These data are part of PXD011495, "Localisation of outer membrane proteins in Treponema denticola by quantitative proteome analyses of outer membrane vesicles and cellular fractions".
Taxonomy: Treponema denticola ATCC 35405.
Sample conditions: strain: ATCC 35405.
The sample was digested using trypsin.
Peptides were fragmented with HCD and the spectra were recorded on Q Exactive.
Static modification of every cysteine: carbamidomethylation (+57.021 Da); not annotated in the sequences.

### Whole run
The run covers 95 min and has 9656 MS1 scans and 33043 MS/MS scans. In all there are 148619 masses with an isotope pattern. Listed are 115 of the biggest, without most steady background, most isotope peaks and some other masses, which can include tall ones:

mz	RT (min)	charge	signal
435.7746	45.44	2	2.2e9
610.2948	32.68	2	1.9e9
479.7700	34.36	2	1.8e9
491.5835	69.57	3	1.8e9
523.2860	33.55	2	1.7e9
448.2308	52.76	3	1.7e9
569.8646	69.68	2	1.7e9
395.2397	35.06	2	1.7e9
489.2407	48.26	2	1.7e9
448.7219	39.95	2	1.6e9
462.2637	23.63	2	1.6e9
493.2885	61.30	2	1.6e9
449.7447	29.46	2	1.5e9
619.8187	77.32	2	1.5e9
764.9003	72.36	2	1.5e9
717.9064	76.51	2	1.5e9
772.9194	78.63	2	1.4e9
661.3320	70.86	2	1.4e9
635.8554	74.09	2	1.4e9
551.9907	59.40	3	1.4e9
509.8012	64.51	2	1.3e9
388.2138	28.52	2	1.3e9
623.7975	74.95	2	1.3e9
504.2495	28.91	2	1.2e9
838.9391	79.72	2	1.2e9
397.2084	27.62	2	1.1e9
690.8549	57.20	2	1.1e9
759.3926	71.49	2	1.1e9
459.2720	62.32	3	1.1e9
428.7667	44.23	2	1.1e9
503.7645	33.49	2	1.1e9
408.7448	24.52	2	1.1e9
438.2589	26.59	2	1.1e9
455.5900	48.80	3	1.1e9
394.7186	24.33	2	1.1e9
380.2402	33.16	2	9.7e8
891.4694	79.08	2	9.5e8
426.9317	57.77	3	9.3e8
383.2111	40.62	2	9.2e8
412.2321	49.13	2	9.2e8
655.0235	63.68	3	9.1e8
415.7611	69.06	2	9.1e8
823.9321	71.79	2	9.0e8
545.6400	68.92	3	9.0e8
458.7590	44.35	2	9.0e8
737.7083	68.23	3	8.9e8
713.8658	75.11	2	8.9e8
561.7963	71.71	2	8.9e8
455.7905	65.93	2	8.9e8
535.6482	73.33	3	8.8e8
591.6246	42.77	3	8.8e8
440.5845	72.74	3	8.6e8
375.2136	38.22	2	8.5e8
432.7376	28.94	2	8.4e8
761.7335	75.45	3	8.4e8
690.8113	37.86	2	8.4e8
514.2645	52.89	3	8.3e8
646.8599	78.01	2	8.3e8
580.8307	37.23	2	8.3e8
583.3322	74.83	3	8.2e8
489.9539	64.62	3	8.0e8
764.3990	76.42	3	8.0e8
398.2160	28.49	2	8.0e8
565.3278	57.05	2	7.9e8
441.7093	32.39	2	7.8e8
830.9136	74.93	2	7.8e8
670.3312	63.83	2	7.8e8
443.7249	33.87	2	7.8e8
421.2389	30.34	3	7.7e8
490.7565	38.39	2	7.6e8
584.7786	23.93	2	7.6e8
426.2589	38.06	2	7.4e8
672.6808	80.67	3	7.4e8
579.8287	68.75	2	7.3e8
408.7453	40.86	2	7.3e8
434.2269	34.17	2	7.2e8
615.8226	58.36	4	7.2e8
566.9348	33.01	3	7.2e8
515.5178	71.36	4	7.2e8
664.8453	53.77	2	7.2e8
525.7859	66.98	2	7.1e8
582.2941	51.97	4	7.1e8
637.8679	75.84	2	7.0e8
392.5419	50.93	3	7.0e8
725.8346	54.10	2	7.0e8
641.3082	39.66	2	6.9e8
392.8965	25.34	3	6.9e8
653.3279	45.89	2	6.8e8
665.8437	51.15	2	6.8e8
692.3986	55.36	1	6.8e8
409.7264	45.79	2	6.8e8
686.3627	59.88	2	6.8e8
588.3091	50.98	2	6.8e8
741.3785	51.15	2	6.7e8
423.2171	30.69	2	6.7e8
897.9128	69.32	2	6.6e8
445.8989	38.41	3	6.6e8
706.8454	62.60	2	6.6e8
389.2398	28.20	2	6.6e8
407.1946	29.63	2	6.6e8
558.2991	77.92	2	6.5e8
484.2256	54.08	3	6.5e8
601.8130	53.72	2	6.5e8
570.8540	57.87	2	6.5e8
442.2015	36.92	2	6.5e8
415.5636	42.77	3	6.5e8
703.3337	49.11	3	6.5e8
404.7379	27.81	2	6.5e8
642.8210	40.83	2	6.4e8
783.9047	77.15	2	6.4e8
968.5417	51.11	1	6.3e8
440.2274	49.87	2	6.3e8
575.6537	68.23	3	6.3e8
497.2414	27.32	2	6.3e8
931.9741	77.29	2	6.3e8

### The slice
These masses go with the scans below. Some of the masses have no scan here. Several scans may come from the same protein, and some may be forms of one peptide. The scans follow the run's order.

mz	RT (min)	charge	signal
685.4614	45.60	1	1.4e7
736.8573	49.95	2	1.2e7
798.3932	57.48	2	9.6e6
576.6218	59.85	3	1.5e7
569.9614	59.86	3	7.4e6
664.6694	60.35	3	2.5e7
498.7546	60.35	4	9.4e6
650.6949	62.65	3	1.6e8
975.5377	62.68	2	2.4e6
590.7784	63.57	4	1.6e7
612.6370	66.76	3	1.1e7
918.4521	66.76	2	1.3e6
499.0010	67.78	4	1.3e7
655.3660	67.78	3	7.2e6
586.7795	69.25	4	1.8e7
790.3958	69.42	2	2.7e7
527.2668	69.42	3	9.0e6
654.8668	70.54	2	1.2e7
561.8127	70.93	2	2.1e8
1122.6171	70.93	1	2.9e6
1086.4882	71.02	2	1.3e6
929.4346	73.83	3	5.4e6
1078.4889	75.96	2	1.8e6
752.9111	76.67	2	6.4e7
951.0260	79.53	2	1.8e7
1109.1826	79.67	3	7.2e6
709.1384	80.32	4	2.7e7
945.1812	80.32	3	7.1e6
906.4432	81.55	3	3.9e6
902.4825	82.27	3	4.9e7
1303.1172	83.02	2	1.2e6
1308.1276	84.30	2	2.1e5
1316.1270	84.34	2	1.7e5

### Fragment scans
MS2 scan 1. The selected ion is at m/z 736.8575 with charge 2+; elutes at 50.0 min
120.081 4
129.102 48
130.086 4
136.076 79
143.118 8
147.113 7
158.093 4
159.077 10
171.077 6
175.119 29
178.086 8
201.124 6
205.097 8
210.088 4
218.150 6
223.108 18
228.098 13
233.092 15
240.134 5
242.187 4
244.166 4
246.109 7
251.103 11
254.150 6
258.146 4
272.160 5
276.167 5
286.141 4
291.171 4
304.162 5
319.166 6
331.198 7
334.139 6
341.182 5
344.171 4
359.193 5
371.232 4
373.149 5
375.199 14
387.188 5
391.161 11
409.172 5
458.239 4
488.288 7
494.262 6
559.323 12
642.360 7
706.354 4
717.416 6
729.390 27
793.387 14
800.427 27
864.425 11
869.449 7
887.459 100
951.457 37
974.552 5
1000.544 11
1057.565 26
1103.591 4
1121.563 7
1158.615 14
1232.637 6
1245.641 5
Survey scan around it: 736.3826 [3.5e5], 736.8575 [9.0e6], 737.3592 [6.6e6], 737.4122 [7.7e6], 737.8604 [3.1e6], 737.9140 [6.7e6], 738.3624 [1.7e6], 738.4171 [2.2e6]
Call: YSTGISASM[Oxidation]ALAER
Certainty: near certain
Assignments: y1 at 175.119; y2 at 304.162; y3 at 375.199; y4 at 488.288; y5 at 559.323; y6 at 706.354; y7 at 793.387; y8 at 864.425; y9 at 951.457; y11 at 1121.563; b2 at 251.103; b4 at 409.172; y1-17 at 158.093; y6-64 at 642.360; y7-64 at 729.390; y8-64 at 800.427; y9-64 at 887.459; y10-64 at 1000.544; y11-64 at 1057.565; y12-64 at 1158.615; y13-64 at 1245.641; b2-18 at 233.092; b3-18 at 334.139; b4-18 at 391.161; a2 at 223.108; internal STG-18 at 228.098; internal GIS-18 at 240.134; internal STG at 246.109; internal TGI-18 at 254.150; internal GIS at 258.146; internal TGI at 272.160; internal STGI at 359.193; immonium Y at 136.076

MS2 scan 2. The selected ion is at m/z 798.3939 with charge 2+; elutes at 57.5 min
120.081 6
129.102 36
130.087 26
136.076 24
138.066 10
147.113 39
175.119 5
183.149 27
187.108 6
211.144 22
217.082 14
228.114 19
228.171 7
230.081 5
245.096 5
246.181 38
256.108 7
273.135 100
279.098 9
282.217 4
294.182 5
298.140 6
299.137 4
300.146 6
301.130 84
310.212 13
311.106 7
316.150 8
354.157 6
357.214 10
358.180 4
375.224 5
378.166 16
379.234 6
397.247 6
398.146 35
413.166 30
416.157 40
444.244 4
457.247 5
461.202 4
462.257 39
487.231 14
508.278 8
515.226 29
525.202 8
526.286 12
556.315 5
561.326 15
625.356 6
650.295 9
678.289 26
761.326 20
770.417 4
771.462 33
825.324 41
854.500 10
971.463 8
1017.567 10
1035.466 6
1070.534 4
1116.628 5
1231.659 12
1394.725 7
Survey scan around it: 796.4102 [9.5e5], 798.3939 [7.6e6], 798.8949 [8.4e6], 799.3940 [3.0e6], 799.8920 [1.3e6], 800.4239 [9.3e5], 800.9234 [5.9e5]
Call: HYDVYM[Oxidation]PLVSEVK
Certainty: near certain
Assignments: y1 at 147.113; y2 at 246.181; y3 at 375.224; y4 at 462.257; y5 at 561.326; y7 at 771.462; b2 at 301.130; b3 at 416.157; b4 at 515.226; b5 at 678.289; b6 at 825.324; b6^2 at 413.166; b8 at 1035.466; y1-18 at 129.102; y1-17 at 130.087; y2-18 at 228.171; y3-18 at 357.214; y4-18 at 444.244; y8-64 at 854.500; y9-64 at 1017.567; y10-64 at 1116.628; y11-64 at 1231.659; y12-64 at 1394.725; b3-18 at 398.146; b6-64 at 761.326; b8-64 at 971.463; b9-64 at 1070.534; a2 at 273.135; a4 at 487.231; a5 at 650.295; internal PL-28 at 183.149; internal VS at 187.108; internal PL at 211.144; internal SE at 217.082; internal M[Oxidation]P at 245.096; internal YD at 279.098; internal VSE-18 at 298.140; internal PLV at 310.212; internal YM[Oxidation] at 311.106; internal VSE at 316.150; internal M[Oxidation]PL at 358.180; internal YDV at 378.166; internal PLVS at 397.247; internal M[Oxidation]PLV at 457.247; internal DVYM[Oxidation] at 525.202; internal PLVSE at 526.286; internal PLVSEV at 625.356; immonium Y at 136.076

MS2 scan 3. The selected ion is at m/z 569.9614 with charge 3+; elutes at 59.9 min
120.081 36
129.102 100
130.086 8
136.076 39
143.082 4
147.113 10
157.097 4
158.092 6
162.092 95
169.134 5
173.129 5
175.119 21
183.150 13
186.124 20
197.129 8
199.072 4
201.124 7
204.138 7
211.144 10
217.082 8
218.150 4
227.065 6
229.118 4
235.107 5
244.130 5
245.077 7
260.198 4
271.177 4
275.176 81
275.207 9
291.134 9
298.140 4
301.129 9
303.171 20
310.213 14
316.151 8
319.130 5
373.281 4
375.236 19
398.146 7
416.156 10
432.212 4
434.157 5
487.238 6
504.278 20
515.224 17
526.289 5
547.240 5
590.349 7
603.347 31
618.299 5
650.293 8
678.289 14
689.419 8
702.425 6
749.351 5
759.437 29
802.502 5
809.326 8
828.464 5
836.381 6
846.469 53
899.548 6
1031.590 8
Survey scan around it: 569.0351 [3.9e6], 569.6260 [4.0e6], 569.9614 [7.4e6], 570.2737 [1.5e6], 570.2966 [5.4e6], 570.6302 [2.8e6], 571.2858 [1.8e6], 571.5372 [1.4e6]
Relative to scan 2, this peptide measures about 112.09 Da heavier. Recurring here: that scan's b2, b3, b4, b5 and y1.
Call: HYDVYMPLVSEVKK
Certainty: very likely
Assignments: y1 at 147.113; y2 at 275.207; y5 at 590.349; y6 at 689.419; y7 at 802.502; y8 at 899.548; b2 at 301.129; b3 at 416.156; b4 at 515.224; b5 at 678.289; b6 at 809.326; y1-18 at 129.102; y1-17 at 130.086; b3-18 at 398.146; a5 at 650.293; immonium Y at 136.076

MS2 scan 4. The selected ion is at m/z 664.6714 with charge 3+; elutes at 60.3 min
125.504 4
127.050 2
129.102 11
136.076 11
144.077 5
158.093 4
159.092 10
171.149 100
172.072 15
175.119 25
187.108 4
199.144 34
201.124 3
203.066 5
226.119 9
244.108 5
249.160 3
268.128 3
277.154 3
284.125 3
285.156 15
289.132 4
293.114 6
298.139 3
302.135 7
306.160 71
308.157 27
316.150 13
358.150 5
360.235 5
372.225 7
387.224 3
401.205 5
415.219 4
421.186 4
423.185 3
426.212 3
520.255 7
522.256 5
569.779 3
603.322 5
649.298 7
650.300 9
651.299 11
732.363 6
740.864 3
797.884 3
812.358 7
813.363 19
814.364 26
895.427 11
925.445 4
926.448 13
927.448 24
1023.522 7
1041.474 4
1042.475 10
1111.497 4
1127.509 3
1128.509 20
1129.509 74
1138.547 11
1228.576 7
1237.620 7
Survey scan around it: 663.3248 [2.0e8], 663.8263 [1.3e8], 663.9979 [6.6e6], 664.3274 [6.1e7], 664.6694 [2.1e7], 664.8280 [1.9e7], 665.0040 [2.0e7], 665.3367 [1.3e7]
Call: NGLLNGWVDKYENEGKR
Certainty: near certain
Assignments: y1 at 175.119; y3 at 360.235; y5 at 603.322; y6 at 732.363; y7 at 895.427; y8 at 1023.522; y9 at 1138.547; y9^2 at 569.779; y10 at 1237.620; y12^2 at 740.864; y13^2 at 797.884; b2 at 172.072; b3 at 285.156; y1-17 at 158.093; b3-17 at 268.128; a2 at 144.077; immonium Y at 136.076; immonium W at 159.092
Another precursor seems to contribute: VVSDLYEVDMR, 2+, precursor 663.32. Ions: b2 at 199.144; y2 at 306.160; b4 at 401.205; y3 at 421.186; y4 at 520.255; y5 at 649.298; y6 at 812.358; y7 at 925.445; y9 at 1127.509

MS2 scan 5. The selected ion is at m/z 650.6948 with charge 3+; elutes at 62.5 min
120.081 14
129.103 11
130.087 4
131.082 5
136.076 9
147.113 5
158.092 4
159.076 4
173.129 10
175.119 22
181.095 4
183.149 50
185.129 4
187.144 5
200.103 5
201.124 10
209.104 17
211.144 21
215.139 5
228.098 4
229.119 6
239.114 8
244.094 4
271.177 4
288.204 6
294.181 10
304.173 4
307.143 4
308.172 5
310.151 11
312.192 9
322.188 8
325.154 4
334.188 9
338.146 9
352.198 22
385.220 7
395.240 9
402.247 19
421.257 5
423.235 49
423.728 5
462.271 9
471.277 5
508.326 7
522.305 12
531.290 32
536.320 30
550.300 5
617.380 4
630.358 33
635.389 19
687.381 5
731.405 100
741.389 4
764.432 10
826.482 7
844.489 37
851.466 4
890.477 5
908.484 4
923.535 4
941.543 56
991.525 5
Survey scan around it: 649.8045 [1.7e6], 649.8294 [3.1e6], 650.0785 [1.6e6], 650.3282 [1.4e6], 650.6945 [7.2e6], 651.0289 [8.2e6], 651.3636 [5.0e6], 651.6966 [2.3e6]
Call: ITHALVESGTPLTVENLR
Certainty: near certain
Assignments: y1 at 175.119; y2 at 288.204; y3 at 402.247; y4 at 531.290; y5 at 630.358; y6 at 731.405; y7 at 844.489; y8 at 941.543; y8^2 at 471.277; b2 at 215.139; b3 at 352.198; b4 at 423.235; b5 at 536.320; b6 at 635.389; b7 at 764.432; b8 at 851.466; b9 at 908.484; y1-17 at 158.092; y2-17 at 271.177; y3-17 at 385.220; y7-18 at 826.482; y8-18 at 923.535; y8-18^2 at 462.271; b3-18 at 334.188; b6-18 at 617.380; b9-18 at 890.477; b10-18 at 991.525; a2 at 187.144; a4 at 395.240; a5 at 508.326; internal GT-28 at 131.082; internal GT at 159.076; internal TV-28 at 173.129; internal PL-28 at 183.149; internal AL at 185.129; internal TV at 201.124; internal HA at 209.104; internal PL at 211.144; internal VE at 229.119; internal TH at 239.114; internal EN at 244.094; internal TPL-18 at 294.181; internal THA at 310.151; internal TPL at 312.192; internal HAL at 322.188; internal HALV at 421.257

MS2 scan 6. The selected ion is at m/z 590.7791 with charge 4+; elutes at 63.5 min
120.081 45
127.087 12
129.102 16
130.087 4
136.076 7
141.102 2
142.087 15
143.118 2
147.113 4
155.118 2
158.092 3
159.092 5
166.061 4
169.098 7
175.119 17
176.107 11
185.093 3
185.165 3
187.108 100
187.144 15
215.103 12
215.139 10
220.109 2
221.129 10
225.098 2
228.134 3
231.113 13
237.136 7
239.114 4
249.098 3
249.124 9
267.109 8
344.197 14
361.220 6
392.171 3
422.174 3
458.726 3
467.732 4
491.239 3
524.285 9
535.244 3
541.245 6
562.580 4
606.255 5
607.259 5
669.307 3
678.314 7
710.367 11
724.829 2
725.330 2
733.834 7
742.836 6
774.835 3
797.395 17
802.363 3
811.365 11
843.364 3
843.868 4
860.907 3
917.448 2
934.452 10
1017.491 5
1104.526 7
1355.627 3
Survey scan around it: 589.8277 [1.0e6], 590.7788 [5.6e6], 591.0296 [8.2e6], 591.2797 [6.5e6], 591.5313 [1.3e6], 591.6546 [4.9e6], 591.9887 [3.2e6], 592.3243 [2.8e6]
Call: DVFTLVHEGGHSM[Oxidation]HSWYSVR
Certainty: near certain
Assignments: y1 at 175.119; y3 at 361.220; y4 at 524.285; y5 at 710.367; y6 at 797.395; y7 at 934.452; y7^2 at 467.732; y8^2 at 541.245; y13^2 at 774.835; y14^2 at 843.364; y14^3 at 562.580; b2 at 215.103; y1-17 at 158.092; y3-17 at 344.197; y7-18^2 at 458.726; y8-64 at 1017.491; y9-64 at 1104.526; y12-64 at 1355.627; y13-64^2 at 742.836; y14-64^2 at 811.365; a2 at 187.108; internal TL-28 at 187.144; internal TL at 215.139; internal FT-28 at 221.129; internal HS at 225.098; internal FT-18 at 231.113; internal VH at 237.136; internal HE-28 at 239.114; internal HE-18 at 249.098; internal FT at 249.124; internal HE at 267.109; immonium F at 120.081; immonium Y at 136.076; immonium W at 159.092; y14^2+i at 843.868

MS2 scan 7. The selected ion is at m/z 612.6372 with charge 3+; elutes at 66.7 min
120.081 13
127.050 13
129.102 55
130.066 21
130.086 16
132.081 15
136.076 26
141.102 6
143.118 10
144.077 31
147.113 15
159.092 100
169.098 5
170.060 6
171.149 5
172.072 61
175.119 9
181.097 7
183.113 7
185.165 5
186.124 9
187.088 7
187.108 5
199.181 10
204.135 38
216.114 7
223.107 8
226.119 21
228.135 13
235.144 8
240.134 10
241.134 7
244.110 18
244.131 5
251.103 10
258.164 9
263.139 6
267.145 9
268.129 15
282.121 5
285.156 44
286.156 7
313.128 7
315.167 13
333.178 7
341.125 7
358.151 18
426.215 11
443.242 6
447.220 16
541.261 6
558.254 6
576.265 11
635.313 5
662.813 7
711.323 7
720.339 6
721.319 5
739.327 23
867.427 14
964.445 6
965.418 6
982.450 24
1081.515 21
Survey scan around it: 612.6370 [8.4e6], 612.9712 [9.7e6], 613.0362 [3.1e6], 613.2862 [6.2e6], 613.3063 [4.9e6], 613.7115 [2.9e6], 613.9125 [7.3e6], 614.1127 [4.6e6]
Against scan 4, the neutral mass is about 156.10 Da lighter. The peaks in common include that scan's b2 and b3. Shifted by that mass: scan 4's y3 to 204.135 (y2 here), y5 to 447.220 (y4 here), y6 to 576.265 (y5 here), y7 to 739.327 (y6 here), y8 to 867.427 (y7 here).
Call: NGLLNGWVDKYENEGK
Certainty: near certain
Assignments: y1 at 147.113; y2 at 204.135; y3 at 333.178; y4 at 447.220; y5 at 576.265; y6 at 739.327; y7 at 867.427; y8 at 982.450; y9 at 1081.515; y9^2 at 541.261; y11^2 at 662.813; b2 at 172.072; b3 at 285.156; y1-18 at 129.102; y1-17 at 130.086; y2-18 at 186.124; y2-17 at 187.108; y3-18 at 315.167; y5-18 at 558.254; y6-18 at 721.319; y8-18 at 964.445; y8-17 at 965.418; y12-17^2 at 711.323; b3-18 at 267.145; b3-17 at 268.129; a2 at 144.077; internal GW-28 at 216.114; internal LN at 228.135; internal GW at 244.110; internal DK at 244.131; internal WV at 286.156; internal NGW at 358.151; immonium Y at 136.076; immonium W at 159.092

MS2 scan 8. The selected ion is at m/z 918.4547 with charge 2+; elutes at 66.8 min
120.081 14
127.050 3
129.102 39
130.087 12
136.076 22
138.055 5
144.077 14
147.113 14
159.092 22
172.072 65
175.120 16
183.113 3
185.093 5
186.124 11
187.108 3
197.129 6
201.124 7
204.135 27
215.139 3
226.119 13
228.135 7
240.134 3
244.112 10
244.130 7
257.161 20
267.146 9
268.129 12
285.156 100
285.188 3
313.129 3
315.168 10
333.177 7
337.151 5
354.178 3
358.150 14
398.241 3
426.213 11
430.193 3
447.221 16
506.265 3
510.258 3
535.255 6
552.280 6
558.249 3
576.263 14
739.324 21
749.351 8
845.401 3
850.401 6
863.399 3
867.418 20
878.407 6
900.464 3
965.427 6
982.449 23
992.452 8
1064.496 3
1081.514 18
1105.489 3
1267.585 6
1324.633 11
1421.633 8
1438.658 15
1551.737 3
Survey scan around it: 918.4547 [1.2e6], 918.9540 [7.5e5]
Same neutral mass as scan 7, at another charge and at about the same time. Recurring here: scan 7's y2, y3, y4, y5, y6, y7, y8 and y9.
Call: NGLLNGWVDKYENEGK
Certainty: near certain
Assignments: y1 at 147.113; y2 at 204.135; y3 at 333.177; y4 at 447.221; y5 at 576.263; y6 at 739.324; y7 at 867.418; y8 at 982.449; y9 at 1081.514; y10 at 1267.585; y12 at 1438.658; y13 at 1551.737; b2 at 172.072; b3 at 285.156; b4 at 398.241; b15^2 at 845.401; y1-18 at 129.102; y1-17 at 130.087; y2-18 at 186.124; y2-17 at 187.108; y3-18 at 315.168; y4-17 at 430.193; y5-18 at 558.249; y7-17 at 850.401; y8-17 at 965.427; y9-17 at 1064.496; y12-17 at 1421.633; b3-18 at 267.146; b3-17 at 268.129; b6-17 at 552.280; a2 at 144.077; a3 at 257.161; internal LN at 228.135; internal DK at 244.130; internal NGW at 358.150; internal VDKY at 506.265; internal KYEN at 535.255; immonium Y at 136.076; immonium W at 159.092

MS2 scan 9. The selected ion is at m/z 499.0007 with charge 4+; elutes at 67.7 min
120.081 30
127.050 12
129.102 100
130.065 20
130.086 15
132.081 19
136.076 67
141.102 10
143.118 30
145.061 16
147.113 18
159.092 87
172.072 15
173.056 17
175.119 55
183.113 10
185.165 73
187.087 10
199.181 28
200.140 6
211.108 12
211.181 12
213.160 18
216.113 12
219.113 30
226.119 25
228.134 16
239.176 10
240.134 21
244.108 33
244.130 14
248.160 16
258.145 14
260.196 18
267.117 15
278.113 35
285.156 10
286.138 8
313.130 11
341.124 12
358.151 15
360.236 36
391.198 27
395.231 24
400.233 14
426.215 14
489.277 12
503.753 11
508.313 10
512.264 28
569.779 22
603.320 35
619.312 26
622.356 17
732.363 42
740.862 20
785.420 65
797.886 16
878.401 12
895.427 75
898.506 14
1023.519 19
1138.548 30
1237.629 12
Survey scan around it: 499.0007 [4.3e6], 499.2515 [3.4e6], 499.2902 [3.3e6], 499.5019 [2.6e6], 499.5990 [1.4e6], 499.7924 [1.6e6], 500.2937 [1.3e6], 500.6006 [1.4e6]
Relative to scan 4, the neutral mass is about 0.98 Da heavier. The peaks in common include scan 4's y5, y6, y7, y8, y9, y9^2, y12^2 and y13^2. Moved by the same mass: scan 4's b2 to 173.056, b3 to 286.138.
Call: N[Deamidated]GLLNGWVDKYENEGKR
Certainty: likely
Other candidates: NGLLN[Deamidated]GWVDKYENEGKR [long shot]
Assignments for the leading candidate: y1 at 175.119; y3 at 360.236; y4 at 489.277; y5 at 603.320; y6 at 732.363; y7 at 895.427; y8 at 1023.519; y8^2 at 512.264; y9 at 1138.548; y9^2 at 569.779; y10^2 at 619.312; y12^2 at 740.862; y13^2 at 797.886; b2 at 173.056; b3 at 286.138; y7-17 at 878.401; y8-17^2 at 503.753; a2 at 145.061; a3 at 258.145; internal NG at 172.072; internal LN-28 at 200.140; internal GW-28 at 216.113; internal LN at 228.134; internal GW at 244.108; internal DK at 244.130; internal LNG at 285.156; internal NGW at 358.151; immonium Y at 136.076; immonium W at 159.092

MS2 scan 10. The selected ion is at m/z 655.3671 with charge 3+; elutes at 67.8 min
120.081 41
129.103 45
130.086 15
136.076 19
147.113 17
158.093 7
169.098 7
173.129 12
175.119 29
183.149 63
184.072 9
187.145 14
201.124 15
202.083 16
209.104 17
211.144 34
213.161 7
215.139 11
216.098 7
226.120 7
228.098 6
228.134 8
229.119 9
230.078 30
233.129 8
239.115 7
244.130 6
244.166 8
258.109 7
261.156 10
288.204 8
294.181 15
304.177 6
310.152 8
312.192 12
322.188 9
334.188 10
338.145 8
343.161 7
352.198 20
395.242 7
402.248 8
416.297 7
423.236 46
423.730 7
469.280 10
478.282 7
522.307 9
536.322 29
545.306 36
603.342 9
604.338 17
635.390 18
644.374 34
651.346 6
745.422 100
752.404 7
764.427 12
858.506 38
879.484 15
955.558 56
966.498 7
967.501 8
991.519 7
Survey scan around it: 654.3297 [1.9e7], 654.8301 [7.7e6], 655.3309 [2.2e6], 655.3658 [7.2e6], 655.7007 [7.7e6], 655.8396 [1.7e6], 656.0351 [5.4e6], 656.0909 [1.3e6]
Relative to scan 5, the neutral mass is about 14.02 Da heavier. Shared peaks include scan 5's b3, b4, b5, b6, b7, y1, y2 and y3. Shifted by that mass: that scan's y4 to 545.306, y5 to 644.374, y6 to 745.422, y7 to 858.506, y8 to 955.558.
Call: ITHALVESGTPLTVE[Methyl]NLR
Certainty: very likely
Assignments: y1 at 175.119; y2 at 288.204; y3 at 402.248; y4 at 545.306; y5 at 644.374; y6 at 745.422; y7 at 858.506; y8 at 955.558; y8^2 at 478.282; b2 at 215.139; b3 at 352.198; b4 at 423.236; b5 at 536.322; b6 at 635.390; b7 at 764.427; y1-17 at 158.093; y8-18^2 at 469.280; b3-18 at 334.188; b10-18 at 991.519; a2 at 187.145; a4 at 395.242; internal TV-28 at 173.129; internal PL-28 at 183.149; internal TV at 201.124; internal HA at 209.104; internal PL at 211.144; internal LV at 213.161; internal NL at 228.134; internal VE at 229.119; internal TH at 239.115; internal E[Methyl]N at 258.109; internal TPL-18 at 294.181; internal THA at 310.152; internal TPL at 312.192; internal HAL at 322.188; internal SGTP at 343.161

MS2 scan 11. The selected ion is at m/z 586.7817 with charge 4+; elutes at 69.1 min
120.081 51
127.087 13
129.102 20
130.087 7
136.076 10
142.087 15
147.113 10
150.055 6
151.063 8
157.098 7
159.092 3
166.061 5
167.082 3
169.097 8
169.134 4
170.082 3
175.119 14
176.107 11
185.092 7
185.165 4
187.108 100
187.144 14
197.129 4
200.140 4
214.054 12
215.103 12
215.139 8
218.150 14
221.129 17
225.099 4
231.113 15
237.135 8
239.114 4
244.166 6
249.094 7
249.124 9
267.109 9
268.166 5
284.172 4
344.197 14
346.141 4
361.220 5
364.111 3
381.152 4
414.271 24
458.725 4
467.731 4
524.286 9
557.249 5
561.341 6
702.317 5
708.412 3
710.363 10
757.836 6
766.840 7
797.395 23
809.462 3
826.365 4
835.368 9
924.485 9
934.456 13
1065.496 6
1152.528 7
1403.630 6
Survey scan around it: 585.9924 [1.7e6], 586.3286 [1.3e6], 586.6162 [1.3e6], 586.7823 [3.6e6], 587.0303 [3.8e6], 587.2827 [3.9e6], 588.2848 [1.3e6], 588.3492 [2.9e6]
Against scan 6, this peptide measures about 15.99 Da lighter. Shared peaks include that scan's b2, y1, y3, y4, y5, y6, y7 and y7^2. Shifted by that mass, divided by the ion's charge: scan 6's y13^2 to 766.840, y14^2 to 835.368, y14^3 to 557.249.
Call: DVFTLVHEGGHSMHSWYSVR
Certainty: near certain
Assignments: y1 at 175.119; y3 at 361.220; y4 at 524.286; y5 at 710.363; y6 at 797.395; y7 at 934.456; y7^2 at 467.731; y8 at 1065.496; y9 at 1152.528; y12 at 1403.630; y12^2 at 702.317; y13^2 at 766.840; y14^2 at 835.368; y14^3 at 557.249; b2 at 215.103; y3-17 at 344.197; y7-18^2 at 458.725; y13-18^2 at 757.836; y14-18^2 at 826.365; a2 at 187.108; internal TL-28 at 187.144; internal TL-18 at 197.129; internal TL at 215.139; internal FT-28 at 221.129; internal HS at 225.099; internal FT-18 at 231.113; internal VH at 237.135; internal HE-28 at 239.114; internal FT at 249.124; internal HE at 267.109; internal HEGG at 381.152; immonium F at 120.081; immonium Y at 136.076; immonium W at 159.092

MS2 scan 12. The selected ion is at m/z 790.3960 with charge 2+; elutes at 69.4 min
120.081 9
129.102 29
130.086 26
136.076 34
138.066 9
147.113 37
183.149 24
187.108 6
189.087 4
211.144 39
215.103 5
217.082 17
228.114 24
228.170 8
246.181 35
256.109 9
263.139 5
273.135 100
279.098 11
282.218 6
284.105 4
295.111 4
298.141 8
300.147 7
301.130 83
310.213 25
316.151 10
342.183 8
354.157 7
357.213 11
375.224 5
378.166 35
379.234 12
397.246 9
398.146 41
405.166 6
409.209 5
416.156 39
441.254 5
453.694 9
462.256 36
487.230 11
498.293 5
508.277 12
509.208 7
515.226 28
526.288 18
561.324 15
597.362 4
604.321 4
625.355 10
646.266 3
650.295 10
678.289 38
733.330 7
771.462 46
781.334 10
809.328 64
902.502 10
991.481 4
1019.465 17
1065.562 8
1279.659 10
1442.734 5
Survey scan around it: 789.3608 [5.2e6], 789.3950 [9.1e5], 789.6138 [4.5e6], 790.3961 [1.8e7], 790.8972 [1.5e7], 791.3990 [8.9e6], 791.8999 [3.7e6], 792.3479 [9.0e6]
Relative to scan 2, the neutral mass is about 16.00 Da lighter. Recurring here: that scan's b4, b5, y1, y2, y3, y4, y5 and y7. Shifted by that mass, divided by the ion's charge: scan 2's b6 to 809.328, b6^2 to 405.166, b8 to 1019.465.
Call: HYDVYMPLVSEVK
Certainty: near certain
Assignments: y1 at 147.113; y2 at 246.181; y3 at 375.224; y4 at 462.256; y5 at 561.324; y7 at 771.462; y8 at 902.502; y9 at 1065.562; y11 at 1279.659; y12 at 1442.734; b2 at 301.130; b3 at 416.156; b4 at 515.226; b5 at 678.289; b6 at 809.328; b6^2 at 405.166; b7^2 at 453.694; b8 at 1019.465; y1-18 at 129.102; y1-17 at 130.086; y2-18 at 228.170; y3-18 at 357.213; b3-18 at 398.146; a2 at 273.135; a4 at 487.230; a5 at 650.295; a6 at 781.334; internal PL-28 at 183.149; internal VS at 187.108; internal SE-28 at 189.087; internal PL at 211.144; internal DV at 215.103; internal SE at 217.082; internal VY at 263.139; internal YD at 279.098; internal YM at 295.111; internal VSE-18 at 298.141; internal PLV at 310.213; internal VSE at 316.151; internal MPL at 342.183; internal YDV at 378.166; internal PLVS at 397.246; internal MPLV at 441.254; internal DVYM at 509.208; internal PLVSE at 526.288; internal PLVSEV at 625.355; immonium Y at 136.076

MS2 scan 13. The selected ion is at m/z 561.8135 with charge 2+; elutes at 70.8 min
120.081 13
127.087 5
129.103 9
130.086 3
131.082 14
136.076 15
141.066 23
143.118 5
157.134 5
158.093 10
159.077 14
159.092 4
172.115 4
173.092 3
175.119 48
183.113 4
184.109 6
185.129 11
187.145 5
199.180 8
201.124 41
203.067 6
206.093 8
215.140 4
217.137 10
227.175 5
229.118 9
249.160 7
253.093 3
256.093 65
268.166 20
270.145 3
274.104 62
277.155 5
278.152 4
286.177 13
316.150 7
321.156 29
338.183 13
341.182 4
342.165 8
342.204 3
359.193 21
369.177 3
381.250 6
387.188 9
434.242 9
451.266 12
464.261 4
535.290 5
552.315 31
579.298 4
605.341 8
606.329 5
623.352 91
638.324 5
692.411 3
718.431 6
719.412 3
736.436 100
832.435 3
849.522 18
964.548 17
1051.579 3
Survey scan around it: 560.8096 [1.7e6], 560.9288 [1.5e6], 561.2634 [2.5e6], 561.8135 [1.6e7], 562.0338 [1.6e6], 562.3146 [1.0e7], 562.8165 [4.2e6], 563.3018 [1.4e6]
Call: ASDILATLYR
Certainty: near certain
Assignments: y1 at 175.119; y2 at 338.183; y3 at 451.266; y4 at 552.315; y5 at 623.352; y6 at 736.436; y7 at 849.522; y8 at 964.548; y9 at 1051.579; b2 at 159.077; b3 at 274.104; b4 at 387.188; y1-17 at 158.093; y2-17 at 321.156; y3-17 at 434.242; y4-17 at 535.290; y5-18 at 605.341; y5-17 at 606.329; y6-18 at 718.431; y6-17 at 719.412; b2-18 at 141.066; b3-18 at 256.093; b4-18 at 369.177; a2 at 131.082; a4 at 359.193; internal LA-28 at 157.134; internal AT at 173.092; internal LA at 185.129; internal TL-28 at 187.145; internal IL-28 at 199.180; internal DI-28 at 201.124; internal SD at 203.067; internal TL at 215.140; internal IL at 227.175; internal DI at 229.118; internal LY-28 at 249.160; internal LAT-18 at 268.166; internal LY at 277.155; internal LAT at 286.177; internal SDI at 316.150; internal DIL at 342.204; immonium Y at 136.076

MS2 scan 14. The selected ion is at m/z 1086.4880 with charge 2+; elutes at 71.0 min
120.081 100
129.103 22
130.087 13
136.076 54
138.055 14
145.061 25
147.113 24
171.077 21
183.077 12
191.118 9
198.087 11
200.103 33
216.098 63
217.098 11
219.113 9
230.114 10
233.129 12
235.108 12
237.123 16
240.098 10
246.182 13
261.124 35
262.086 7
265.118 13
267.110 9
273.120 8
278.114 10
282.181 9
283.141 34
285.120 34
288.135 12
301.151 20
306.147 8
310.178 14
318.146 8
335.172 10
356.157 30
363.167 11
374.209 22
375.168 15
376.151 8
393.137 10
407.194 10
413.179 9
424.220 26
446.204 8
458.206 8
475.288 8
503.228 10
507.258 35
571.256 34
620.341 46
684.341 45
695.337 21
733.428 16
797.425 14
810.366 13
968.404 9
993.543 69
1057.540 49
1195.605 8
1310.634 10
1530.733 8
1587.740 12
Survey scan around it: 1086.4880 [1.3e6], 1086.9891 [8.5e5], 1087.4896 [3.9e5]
Call: SGAFSAGGYDSDPYILM[Oxidation]NYK
Certainty: near certain
Assignments: y1 at 147.113; y2 at 310.178; y3 at 424.220; y4 at 571.256; y5 at 684.341; y6 at 797.425; y8 at 1057.540; b2 at 145.061; b3 at 216.098; b4 at 363.167; y1-18 at 129.103; y1-17 at 130.087; y3-17 at 407.194; y4-64 at 507.258; y5-64 at 620.341; y6-64 at 733.428; y8-64 at 993.543; y10-64 at 1195.605; y11-64 at 1310.634; y14-64 at 1587.740; b3-18 at 198.087; b6-18 at 503.228; a4 at 335.172; internal SAGG at 273.120; internal GGY at 278.114; internal AFS-18 at 288.135; internal AFS at 306.147; internal PYI at 374.209; internal LM[Oxidation]N at 375.168; internal DPY at 376.151; immonium F at 120.081; immonium Y at 136.076

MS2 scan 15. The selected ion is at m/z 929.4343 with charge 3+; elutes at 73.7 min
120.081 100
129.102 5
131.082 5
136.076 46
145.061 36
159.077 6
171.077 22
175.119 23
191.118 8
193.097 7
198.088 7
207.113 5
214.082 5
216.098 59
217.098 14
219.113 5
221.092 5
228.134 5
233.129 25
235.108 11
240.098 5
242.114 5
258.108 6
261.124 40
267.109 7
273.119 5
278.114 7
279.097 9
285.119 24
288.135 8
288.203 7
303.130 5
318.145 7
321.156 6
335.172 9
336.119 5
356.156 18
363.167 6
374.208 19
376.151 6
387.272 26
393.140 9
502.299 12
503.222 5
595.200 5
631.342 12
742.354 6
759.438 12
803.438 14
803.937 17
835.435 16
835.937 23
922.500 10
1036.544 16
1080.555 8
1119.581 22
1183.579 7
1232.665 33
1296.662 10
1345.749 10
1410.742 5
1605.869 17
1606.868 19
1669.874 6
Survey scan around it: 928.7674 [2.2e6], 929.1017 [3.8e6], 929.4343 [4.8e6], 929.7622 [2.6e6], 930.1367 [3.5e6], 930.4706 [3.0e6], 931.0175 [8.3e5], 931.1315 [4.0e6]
Call: SGAFSAGGYDSDPYILM[Oxidation]NYKEDVIR via the M+2 peak
Certainty: near certain
Assignments: y1 at 175.119; y2 at 288.203; y3 at 387.272; y4 at 502.299; y5 at 631.342; y6 at 759.438; y7 at 922.500; y8 at 1036.544; y9 at 1183.579; y10 at 1296.662; y13 at 1669.874; y13^2 at 835.435; b2 at 145.061; b3 at 216.098; b4 at 363.167; y9-64 at 1119.581; y10-64 at 1232.665; y11-64 at 1345.749; y13-64 at 1605.869; y13-64^2 at 803.438; b3-18 at 198.088; b6-18 at 503.222; a4 at 335.172; internal SA-28 at 131.082; internal SA at 159.077; internal AF-28 at 191.118; internal GY-28 at 193.097; internal FS-28 at 207.113; internal FS-18 at 217.098; internal AF at 219.113; internal GY at 221.092; internal PY-28 at 233.129; internal FS at 235.108; internal PY at 261.124; internal SAGG at 273.119; internal NY at 278.114; internal YD at 279.097; internal GYD at 336.119; internal PYI at 374.208; internal DPY at 376.151; internal GGYD at 393.140; immonium F at 120.081; immonium Y at 136.076; y13-64^2+i at 803.937; y13^2+i at 835.937; y13-64+i at 1606.868

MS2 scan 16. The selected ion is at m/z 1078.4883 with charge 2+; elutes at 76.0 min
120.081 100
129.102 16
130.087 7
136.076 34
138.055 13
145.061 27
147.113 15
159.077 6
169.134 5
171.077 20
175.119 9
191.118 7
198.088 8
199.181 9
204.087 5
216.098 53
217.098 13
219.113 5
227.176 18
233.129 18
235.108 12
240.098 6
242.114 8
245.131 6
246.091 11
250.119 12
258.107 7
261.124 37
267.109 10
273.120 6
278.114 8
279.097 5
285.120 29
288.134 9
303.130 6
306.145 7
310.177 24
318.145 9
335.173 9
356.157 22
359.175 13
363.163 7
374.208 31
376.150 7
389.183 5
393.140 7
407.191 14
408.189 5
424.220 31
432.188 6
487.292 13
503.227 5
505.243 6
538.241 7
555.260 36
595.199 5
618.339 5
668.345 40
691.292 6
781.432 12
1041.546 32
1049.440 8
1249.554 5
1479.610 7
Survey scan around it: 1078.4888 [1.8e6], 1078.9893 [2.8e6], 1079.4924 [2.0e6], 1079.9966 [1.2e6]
Compared with scan 14, this peptide measures about 16.00 Da lighter. Shared peaks include scan 14's b2, b3, b4, y1, y2 and y3. Moved by the same mass: scan 14's y4 to 555.260, y5 to 668.345, y6 to 781.432, y8 to 1041.546.
Call: SGAFSAGGYDSDPYILMNYK
Certainty: near certain
Assignments: y1 at 147.113; y2 at 310.177; y3 at 424.220; y4 at 555.260; y5 at 668.345; y6 at 781.432; y8 at 1041.546; b2 at 145.061; b3 at 216.098; b4 at 363.163; y1-18 at 129.102; y1-17 at 130.087; y3-17 at 407.191; b3-18 at 198.088; b5-18 at 432.188; b6-18 at 503.227; a4 at 335.173; internal SA at 159.077; internal AF-28 at 191.118; internal IL-28 at 199.181; internal FS-18 at 217.098; internal AF at 219.113; internal IL at 227.176; internal PY-28 at 233.129; internal FS at 235.108; internal LM at 245.131; internal MN at 246.091; internal NY-28 at 250.119; internal PY at 261.124; internal SAGG at 273.120; internal NY at 278.114; internal YD at 279.097; internal AFS-18 at 288.134; internal AFS at 306.145; internal LMN at 359.175; internal PYI at 374.208; internal DPY at 376.150; internal GGYD at 393.140; internal PYIL at 487.292; immonium F at 120.081; immonium Y at 136.076

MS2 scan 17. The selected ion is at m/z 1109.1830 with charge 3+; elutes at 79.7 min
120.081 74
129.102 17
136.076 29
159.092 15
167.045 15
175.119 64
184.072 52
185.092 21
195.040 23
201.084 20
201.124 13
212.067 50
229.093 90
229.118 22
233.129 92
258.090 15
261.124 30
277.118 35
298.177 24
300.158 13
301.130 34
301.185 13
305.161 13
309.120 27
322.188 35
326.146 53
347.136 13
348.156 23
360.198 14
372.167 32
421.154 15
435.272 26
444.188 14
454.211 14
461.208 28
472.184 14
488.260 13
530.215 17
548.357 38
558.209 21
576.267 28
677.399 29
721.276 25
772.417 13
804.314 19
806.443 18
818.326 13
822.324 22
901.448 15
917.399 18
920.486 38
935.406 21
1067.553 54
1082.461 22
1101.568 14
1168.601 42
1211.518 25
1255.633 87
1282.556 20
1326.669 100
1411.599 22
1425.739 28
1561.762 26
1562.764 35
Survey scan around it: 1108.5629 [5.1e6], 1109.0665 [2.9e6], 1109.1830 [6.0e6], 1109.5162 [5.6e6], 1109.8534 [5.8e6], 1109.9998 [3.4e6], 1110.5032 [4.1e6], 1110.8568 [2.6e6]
Call: NNPYPCYHYTIFEAEVASTFNEELLFR via the M+1 peak
Certainty: near certain
Assignments: y1 at 175.119; y2 at 322.188; y3 at 435.272; y4 at 548.357; y5 at 677.399; y6 at 806.443; y7 at 920.486; y8 at 1067.553; y9 at 1168.601; y10 at 1255.633; y11 at 1326.669; y12 at 1425.739; b2 at 229.093; b3 at 326.146; y2-17 at 305.161; b2-17 at 212.067; b3-17 at 309.120; b4-17 at 472.184; internal EV-28 at 201.124; internal EV at 229.118; internal PY-28 at 233.129; internal PC at 258.090; internal PY at 261.124; internal FE at 277.118; internal AEV at 300.158; internal YH at 301.130; internal FEA at 348.156; internal YPC at 421.154; internal PCYH at 558.209; internal PCYHY at 721.276; internal PYPCYH at 818.326; internal PCYHYT at 822.324; immonium F at 120.081; immonium Y at 136.076

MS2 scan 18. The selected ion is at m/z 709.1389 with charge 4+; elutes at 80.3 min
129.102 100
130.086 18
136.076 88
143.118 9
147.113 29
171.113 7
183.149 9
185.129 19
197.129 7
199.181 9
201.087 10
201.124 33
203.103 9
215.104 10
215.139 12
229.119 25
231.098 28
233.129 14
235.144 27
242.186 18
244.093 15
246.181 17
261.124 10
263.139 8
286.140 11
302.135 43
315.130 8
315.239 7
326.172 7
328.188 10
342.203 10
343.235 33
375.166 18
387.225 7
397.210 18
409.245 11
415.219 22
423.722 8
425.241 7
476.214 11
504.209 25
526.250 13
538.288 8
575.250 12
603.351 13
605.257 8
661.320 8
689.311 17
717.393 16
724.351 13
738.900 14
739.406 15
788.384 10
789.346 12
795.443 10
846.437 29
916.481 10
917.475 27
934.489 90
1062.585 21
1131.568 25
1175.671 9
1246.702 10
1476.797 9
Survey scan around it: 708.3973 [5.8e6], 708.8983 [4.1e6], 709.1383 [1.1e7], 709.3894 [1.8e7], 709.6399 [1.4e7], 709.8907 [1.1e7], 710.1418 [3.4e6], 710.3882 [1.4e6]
Call: KITPYNEAVDIITEALKPLGEEYVK
Certainty: near certain
Assignments: y1 at 147.113; y2 at 246.181; y3 at 409.245; y4 at 538.288; y6 at 724.351; y8 at 934.489; y9 at 1062.585; y10 at 1175.671; y11 at 1246.702; y13 at 1476.797; y13^2 at 738.900; y14^2 at 795.443; b2 at 242.186; b3 at 343.235; b5 at 603.351; b6 at 717.393; b7 at 846.437; b7^2 at 423.722; b8 at 917.475; b10 at 1131.568; y1-18 at 129.102; y1-17 at 130.086; y8-18 at 916.481; a3 at 315.239; internal AV-28 at 143.118; internal AV at 171.113; internal AL at 185.129; internal IT-18 at 197.129; internal EA at 201.087; internal DI-28 at 201.124; internal TE-28 at 203.103; internal VD at 215.104; internal IT at 215.139; internal DI at 229.119; internal TE at 231.098; internal PY-28 at 233.129; internal YV-28 at 235.144; internal NE at 244.093; internal PY at 261.124; internal YV at 263.139; internal AVD at 286.140; internal TEA at 302.135; internal NEA at 315.130; internal VDI at 328.188; internal DII at 342.203; internal PYN at 375.166; internal PLGE at 397.210; internal ITEA at 415.219; internal TPYN at 476.214; internal PYNE at 504.209; internal PLGEE at 526.250; internal PYNEA at 575.250; internal PLGEEY at 689.311; immonium Y at 136.076; y13^2+i at 739.406

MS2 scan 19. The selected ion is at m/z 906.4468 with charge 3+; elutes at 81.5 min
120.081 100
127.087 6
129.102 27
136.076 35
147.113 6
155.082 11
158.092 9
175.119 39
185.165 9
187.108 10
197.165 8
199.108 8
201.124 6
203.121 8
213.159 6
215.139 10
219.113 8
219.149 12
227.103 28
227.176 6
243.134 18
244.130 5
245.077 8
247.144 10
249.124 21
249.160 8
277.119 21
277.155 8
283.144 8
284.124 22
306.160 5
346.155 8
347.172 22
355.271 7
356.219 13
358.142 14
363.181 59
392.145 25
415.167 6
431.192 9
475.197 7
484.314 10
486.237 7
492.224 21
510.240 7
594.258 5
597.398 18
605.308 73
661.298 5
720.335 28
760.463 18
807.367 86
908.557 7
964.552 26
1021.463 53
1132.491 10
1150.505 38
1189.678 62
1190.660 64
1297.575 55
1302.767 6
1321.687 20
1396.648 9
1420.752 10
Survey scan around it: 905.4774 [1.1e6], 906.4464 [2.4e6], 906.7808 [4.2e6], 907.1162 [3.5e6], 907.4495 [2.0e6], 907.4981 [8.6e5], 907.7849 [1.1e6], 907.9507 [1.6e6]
Call: KLLELYFGPEMVFEDVSDLEGMR
Certainty: near certain
Assignments: y1 at 175.119; y2 at 306.160; y3 at 363.181; y4 at 492.224; y5 at 605.308; y6 at 720.335; y7 at 807.367; y9 at 1021.463; y10 at 1150.505; y11 at 1297.575; y12 at 1396.648; b3 at 355.271; b4 at 484.314; b5 at 597.398; b6 at 760.463; b8 at 964.552; b11 at 1321.687; b12 at 1420.752; y1-17 at 158.092; y3-17 at 346.155; y4-17 at 475.197; y10-18 at 1132.491; internal GP-28 at 127.087; internal GP at 155.082; internal VS at 187.108; internal PE-28 at 199.108; internal LE-28 at 215.139; internal VF-28 at 219.149; internal PE at 227.103; internal LL at 227.176; internal LE at 243.134; internal ED at 245.077; internal VF at 247.144; internal FE-28 at 249.124; internal LY-28 at 249.160; internal FE at 277.119; internal LY at 277.155; internal GPE at 284.124; internal LLE at 356.219; internal PEM at 358.142; internal FED at 392.145; internal GPEM at 415.167; internal FGPE at 431.192; immonium F at 120.081; immonium Y at 136.076

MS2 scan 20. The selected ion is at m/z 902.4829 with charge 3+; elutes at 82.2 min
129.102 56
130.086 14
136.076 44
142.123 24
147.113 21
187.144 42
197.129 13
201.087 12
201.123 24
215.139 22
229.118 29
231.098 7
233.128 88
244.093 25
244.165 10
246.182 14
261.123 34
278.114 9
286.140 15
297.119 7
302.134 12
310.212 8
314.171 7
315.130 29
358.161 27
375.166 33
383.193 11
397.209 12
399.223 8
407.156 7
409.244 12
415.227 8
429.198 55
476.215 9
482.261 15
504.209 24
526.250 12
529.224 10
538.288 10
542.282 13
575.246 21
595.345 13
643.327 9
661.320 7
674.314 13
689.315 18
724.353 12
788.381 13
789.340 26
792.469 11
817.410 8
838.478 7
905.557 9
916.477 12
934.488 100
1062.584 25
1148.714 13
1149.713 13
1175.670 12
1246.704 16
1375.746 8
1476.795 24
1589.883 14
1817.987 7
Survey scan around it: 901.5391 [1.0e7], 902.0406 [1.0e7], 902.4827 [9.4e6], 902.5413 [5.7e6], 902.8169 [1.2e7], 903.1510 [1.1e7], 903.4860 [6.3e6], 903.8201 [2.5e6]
Relative to scan 18, the neutral mass is about 128.10 Da lighter. Shared peaks include that scan's y3, y4, y6, y8, y9, y10, y11 and y13. Moved by the same mass: scan 18's b3 to 215.139 (b2 here).
Call: ITPYNEAVDIITEALKPLGEEYVK
Certainty: near certain
Assignments: y1 at 147.113; y2 at 246.182; y3 at 409.244; y4 at 538.288; y6 at 724.353; y8 at 934.488; y9 at 1062.584; y10 at 1175.670; y11 at 1246.704; y12 at 1375.746; y13 at 1476.795; y14 at 1589.883; y16 at 1817.987; b2 at 215.139; y1-18 at 129.102; y1-17 at 130.086; y8-18 at 916.477; b2-18 at 197.129; a2 at 187.144; internal AVD at 286.140; internal NEA-18 at 297.119; internal TEA at 302.134; internal EAL at 314.171; internal NEA at 315.130; internal PYN at 375.166; internal PLGE at 397.209; internal AVDI at 399.223; internal YNE at 407.156; internal LGEE at 429.198; internal TPYN at 476.215; internal PYNE at 504.209; internal PLGEE at 526.250; internal PYNEA at 575.246; internal PYNEAV at 674.314; internal PLGEEY at 689.315; immonium Y at 136.076

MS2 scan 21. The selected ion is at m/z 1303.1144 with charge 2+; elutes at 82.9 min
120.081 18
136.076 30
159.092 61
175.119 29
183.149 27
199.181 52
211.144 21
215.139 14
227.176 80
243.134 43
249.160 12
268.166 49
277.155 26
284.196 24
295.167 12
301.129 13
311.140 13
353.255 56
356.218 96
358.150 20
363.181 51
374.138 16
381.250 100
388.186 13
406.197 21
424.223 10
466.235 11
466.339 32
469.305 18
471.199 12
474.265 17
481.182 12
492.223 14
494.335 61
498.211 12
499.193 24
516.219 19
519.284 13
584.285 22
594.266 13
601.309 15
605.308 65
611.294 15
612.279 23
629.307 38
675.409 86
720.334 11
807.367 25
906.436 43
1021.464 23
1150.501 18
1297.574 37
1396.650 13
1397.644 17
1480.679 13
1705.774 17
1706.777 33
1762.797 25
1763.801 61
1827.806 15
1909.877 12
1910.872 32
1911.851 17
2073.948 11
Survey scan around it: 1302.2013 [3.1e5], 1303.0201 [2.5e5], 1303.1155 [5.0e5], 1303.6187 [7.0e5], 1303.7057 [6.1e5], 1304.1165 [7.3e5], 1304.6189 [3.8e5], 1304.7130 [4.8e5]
Compared with scan 19, this peptide measures about 112.10 Da lighter. Recurring here: that scan's y4, y5, y6, y7, y9, y10, y11 and y12.
Call: LLELYFGPEM[Oxidation]VFEDVSDLEGMR
Certainty: near certain
Assignments: y1 at 175.119; y3 at 363.181; y4 at 492.223; y5 at 605.308; y6 at 720.334; y7 at 807.367; y8 at 906.436; y9 at 1021.464; y10 at 1150.501; y11 at 1297.574; y12 at 1396.650; b2 at 227.176; b3 at 356.218; b4 at 469.305; y15-64 at 1705.774; y16-64 at 1762.797; y17-64 at 1909.877; a2 at 199.181; internal PEM[Oxidation] at 374.138; internal ELY-18 at 388.186; internal ELY at 406.197; internal LYF at 424.223; internal LELY at 519.284; immonium F at 120.081; immonium Y at 136.076; y12+i at 1397.644; y15-64+i at 1706.777

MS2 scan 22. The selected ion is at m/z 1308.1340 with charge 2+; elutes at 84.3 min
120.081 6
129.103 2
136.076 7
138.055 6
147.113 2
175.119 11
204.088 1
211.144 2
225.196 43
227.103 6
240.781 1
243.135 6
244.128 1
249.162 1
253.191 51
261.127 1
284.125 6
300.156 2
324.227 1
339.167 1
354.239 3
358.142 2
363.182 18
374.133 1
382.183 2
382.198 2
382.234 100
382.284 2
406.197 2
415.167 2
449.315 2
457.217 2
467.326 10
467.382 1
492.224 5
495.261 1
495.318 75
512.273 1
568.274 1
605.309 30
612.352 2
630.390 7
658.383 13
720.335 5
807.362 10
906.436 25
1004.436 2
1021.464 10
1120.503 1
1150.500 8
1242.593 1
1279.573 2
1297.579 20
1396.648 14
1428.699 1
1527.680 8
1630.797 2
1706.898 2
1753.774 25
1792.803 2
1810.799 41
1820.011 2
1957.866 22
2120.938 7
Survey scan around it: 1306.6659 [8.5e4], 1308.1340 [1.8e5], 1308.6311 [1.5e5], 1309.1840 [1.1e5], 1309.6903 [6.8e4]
Against scan 21, the neutral mass is about 10.04 Da heavier. Shared peaks include scan 21's y5, y6, y7, y8, y9, y10, y11 and y12.
Call: [Delta:H(2)C(2)]-LLELYFGPEMVFEDVSDLEGMR
Certainty: very likely
Assignments: y1 at 175.119; y3 at 363.182; y4 at 492.224; y5 at 605.309; y6 at 720.335; y7 at 807.362; y8 at 906.436; y9 at 1021.464; y10 at 1150.500; y11 at 1297.579; y12 at 1396.648; y13 at 1527.680; y15 at 1753.774; y16 at 1810.799; y17 at 1957.866; y18 at 2120.938; b2 at 253.191; b3 at 382.234; b4 at 495.318; b5 at 658.383; y9-17 at 1004.436; y11-18 at 1279.573; y16-18 at 1792.803; a2 at 225.196; a3 at 354.239; a4 at 467.326; a5 at 630.390; internal PE at 227.103; internal LE at 243.135; internal GPE at 284.125; internal LEG at 300.156; internal PEM at 358.142; internal ELY at 406.197; internal GPEM at 415.167; immonium F at 120.081; immonium Y at 136.076

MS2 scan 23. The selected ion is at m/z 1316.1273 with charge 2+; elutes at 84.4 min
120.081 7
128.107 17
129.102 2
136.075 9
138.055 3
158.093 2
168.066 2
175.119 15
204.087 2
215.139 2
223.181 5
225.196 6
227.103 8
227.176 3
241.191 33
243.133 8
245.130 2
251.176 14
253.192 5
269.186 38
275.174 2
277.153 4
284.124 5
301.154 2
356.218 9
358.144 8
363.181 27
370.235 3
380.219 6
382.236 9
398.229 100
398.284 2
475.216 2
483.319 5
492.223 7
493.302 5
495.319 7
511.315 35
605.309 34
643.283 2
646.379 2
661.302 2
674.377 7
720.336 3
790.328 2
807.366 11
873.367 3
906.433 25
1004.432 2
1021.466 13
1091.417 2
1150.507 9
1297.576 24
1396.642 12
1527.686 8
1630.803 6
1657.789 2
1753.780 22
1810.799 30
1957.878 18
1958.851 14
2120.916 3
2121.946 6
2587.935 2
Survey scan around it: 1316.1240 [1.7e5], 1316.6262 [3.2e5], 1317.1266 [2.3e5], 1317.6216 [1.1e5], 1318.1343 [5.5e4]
Relative to scan 22, this peptide measures about 15.99 Da heavier. Shared peaks include scan 22's y10, y11, y12, y13, y15, y16, y17 and y18. Shifted by that mass: scan 22's b3 to 398.229, b4 to 511.315, b5 to 674.377.
Call: [Acetyl]-LLELYFGPEMVFEDVSDLEGMR
Certainty: likely
Assignments: y1 at 175.119; y3 at 363.181; y4 at 492.223; y5 at 605.309; y6 at 720.336; y7 at 807.366; y8 at 906.433; y9 at 1021.466; y10 at 1150.507; y11 at 1297.576; y12 at 1396.642; y13 at 1527.686; y15 at 1753.780; y16 at 1810.799; y17 at 1957.878; y18 at 2120.916; b2 at 269.186; b3 at 398.229; b4 at 511.315; b5 at 674.377; y1-17 at 158.093; y9-17 at 1004.432; b2-18 at 251.176; b3-18 at 380.219; b4-18 at 493.302; a1 at 128.107; a2 at 241.191; a3 at 370.235; a4 at 483.319; a5 at 646.379; internal LE-28 at 215.139; internal PE at 227.103; internal LE at 243.133; internal LY at 277.153; internal GPE at 284.124; internal LEL at 356.218; internal PEM at 358.144; immonium F at 120.081; immonium Y at 136.075

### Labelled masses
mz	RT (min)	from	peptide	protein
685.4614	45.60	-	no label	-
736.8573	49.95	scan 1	YSTGISASM[Oxidation]ALAER	pepF
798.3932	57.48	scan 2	HYDVYM[Oxidation]PLVSEVK	pepF
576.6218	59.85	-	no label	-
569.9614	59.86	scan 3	HYDVYMPLVSEVKK	pepF
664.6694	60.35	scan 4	NGLLNGWVDKYENEGKR	pepF
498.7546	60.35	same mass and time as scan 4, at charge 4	NGLLNGWVDKYENEGKR	pepF
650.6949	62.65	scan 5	ITHALVESGTPLTVENLR	pepF
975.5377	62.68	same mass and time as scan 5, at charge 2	ITHALVESGTPLTVENLR	pepF
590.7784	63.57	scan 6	DVFTLVHEGGHSM[Oxidation]HSWYSVR	pepF
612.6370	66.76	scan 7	NGLLNGWVDKYENEGK	pepF
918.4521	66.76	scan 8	NGLLNGWVDKYENEGK	pepF
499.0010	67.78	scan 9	N[Deamidated]GLLNGWVDKYENEGKR (uncertain)	pepF
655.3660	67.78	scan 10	ITHALVESGTPLTVE[Methyl]NLR	pepF
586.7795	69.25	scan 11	DVFTLVHEGGHSMHSWYSVR	pepF
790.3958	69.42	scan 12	HYDVYMPLVSEVK	pepF
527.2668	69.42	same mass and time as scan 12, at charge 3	HYDVYMPLVSEVK	pepF
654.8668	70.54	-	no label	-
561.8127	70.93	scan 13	ASDILATLYR	pepF
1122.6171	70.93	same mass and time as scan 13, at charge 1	ASDILATLYR	pepF
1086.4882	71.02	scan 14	SGAFSAGGYDSDPYILM[Oxidation]NYK	pepF
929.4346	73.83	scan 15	SGAFSAGGYDSDPYILM[Oxidation]NYKEDVIR via the M+2 peak	pepF
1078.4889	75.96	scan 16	SGAFSAGGYDSDPYILMNYK	pepF
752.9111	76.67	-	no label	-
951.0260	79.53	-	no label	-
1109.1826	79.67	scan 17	NNPYPCYHYTIFEAEVASTFNEELLFR via the M+1 peak	pepF
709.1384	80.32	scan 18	KITPYNEAVDIITEALKPLGEEYVK	pepF
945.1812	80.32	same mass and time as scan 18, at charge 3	KITPYNEAVDIITEALKPLGEEYVK	pepF
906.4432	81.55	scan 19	KLLELYFGPEMVFEDVSDLEGMR	pepF
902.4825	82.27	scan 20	ITPYNEAVDIITEALKPLGEEYVK	pepF
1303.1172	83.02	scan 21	LLELYFGPEM[Oxidation]VFEDVSDLEGMR	pepF
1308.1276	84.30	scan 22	[Delta:H(2)C(2)]-LLELYFGPEMVFEDVSDLEGMR	pepF
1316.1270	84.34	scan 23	[Acetyl]-LLELYFGPEMVFEDVSDLEGMR (uncertain)	pepF, if the peptide is right

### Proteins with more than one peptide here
- Scans 1, 2, 3, 4, 5, 6, 7, 8, 9, 10, 11, 12, 13, 14, 15, 16, 17, 18, 19, 20, 21 and 22: 15 peptides of Oligopeptidase F (pepF, Q73JD6). These scans cover residues 327-364, 368-456, 476-485, 495-512, 517-539 and 552-565 of its 629 residues. Scan 23 may belong here too.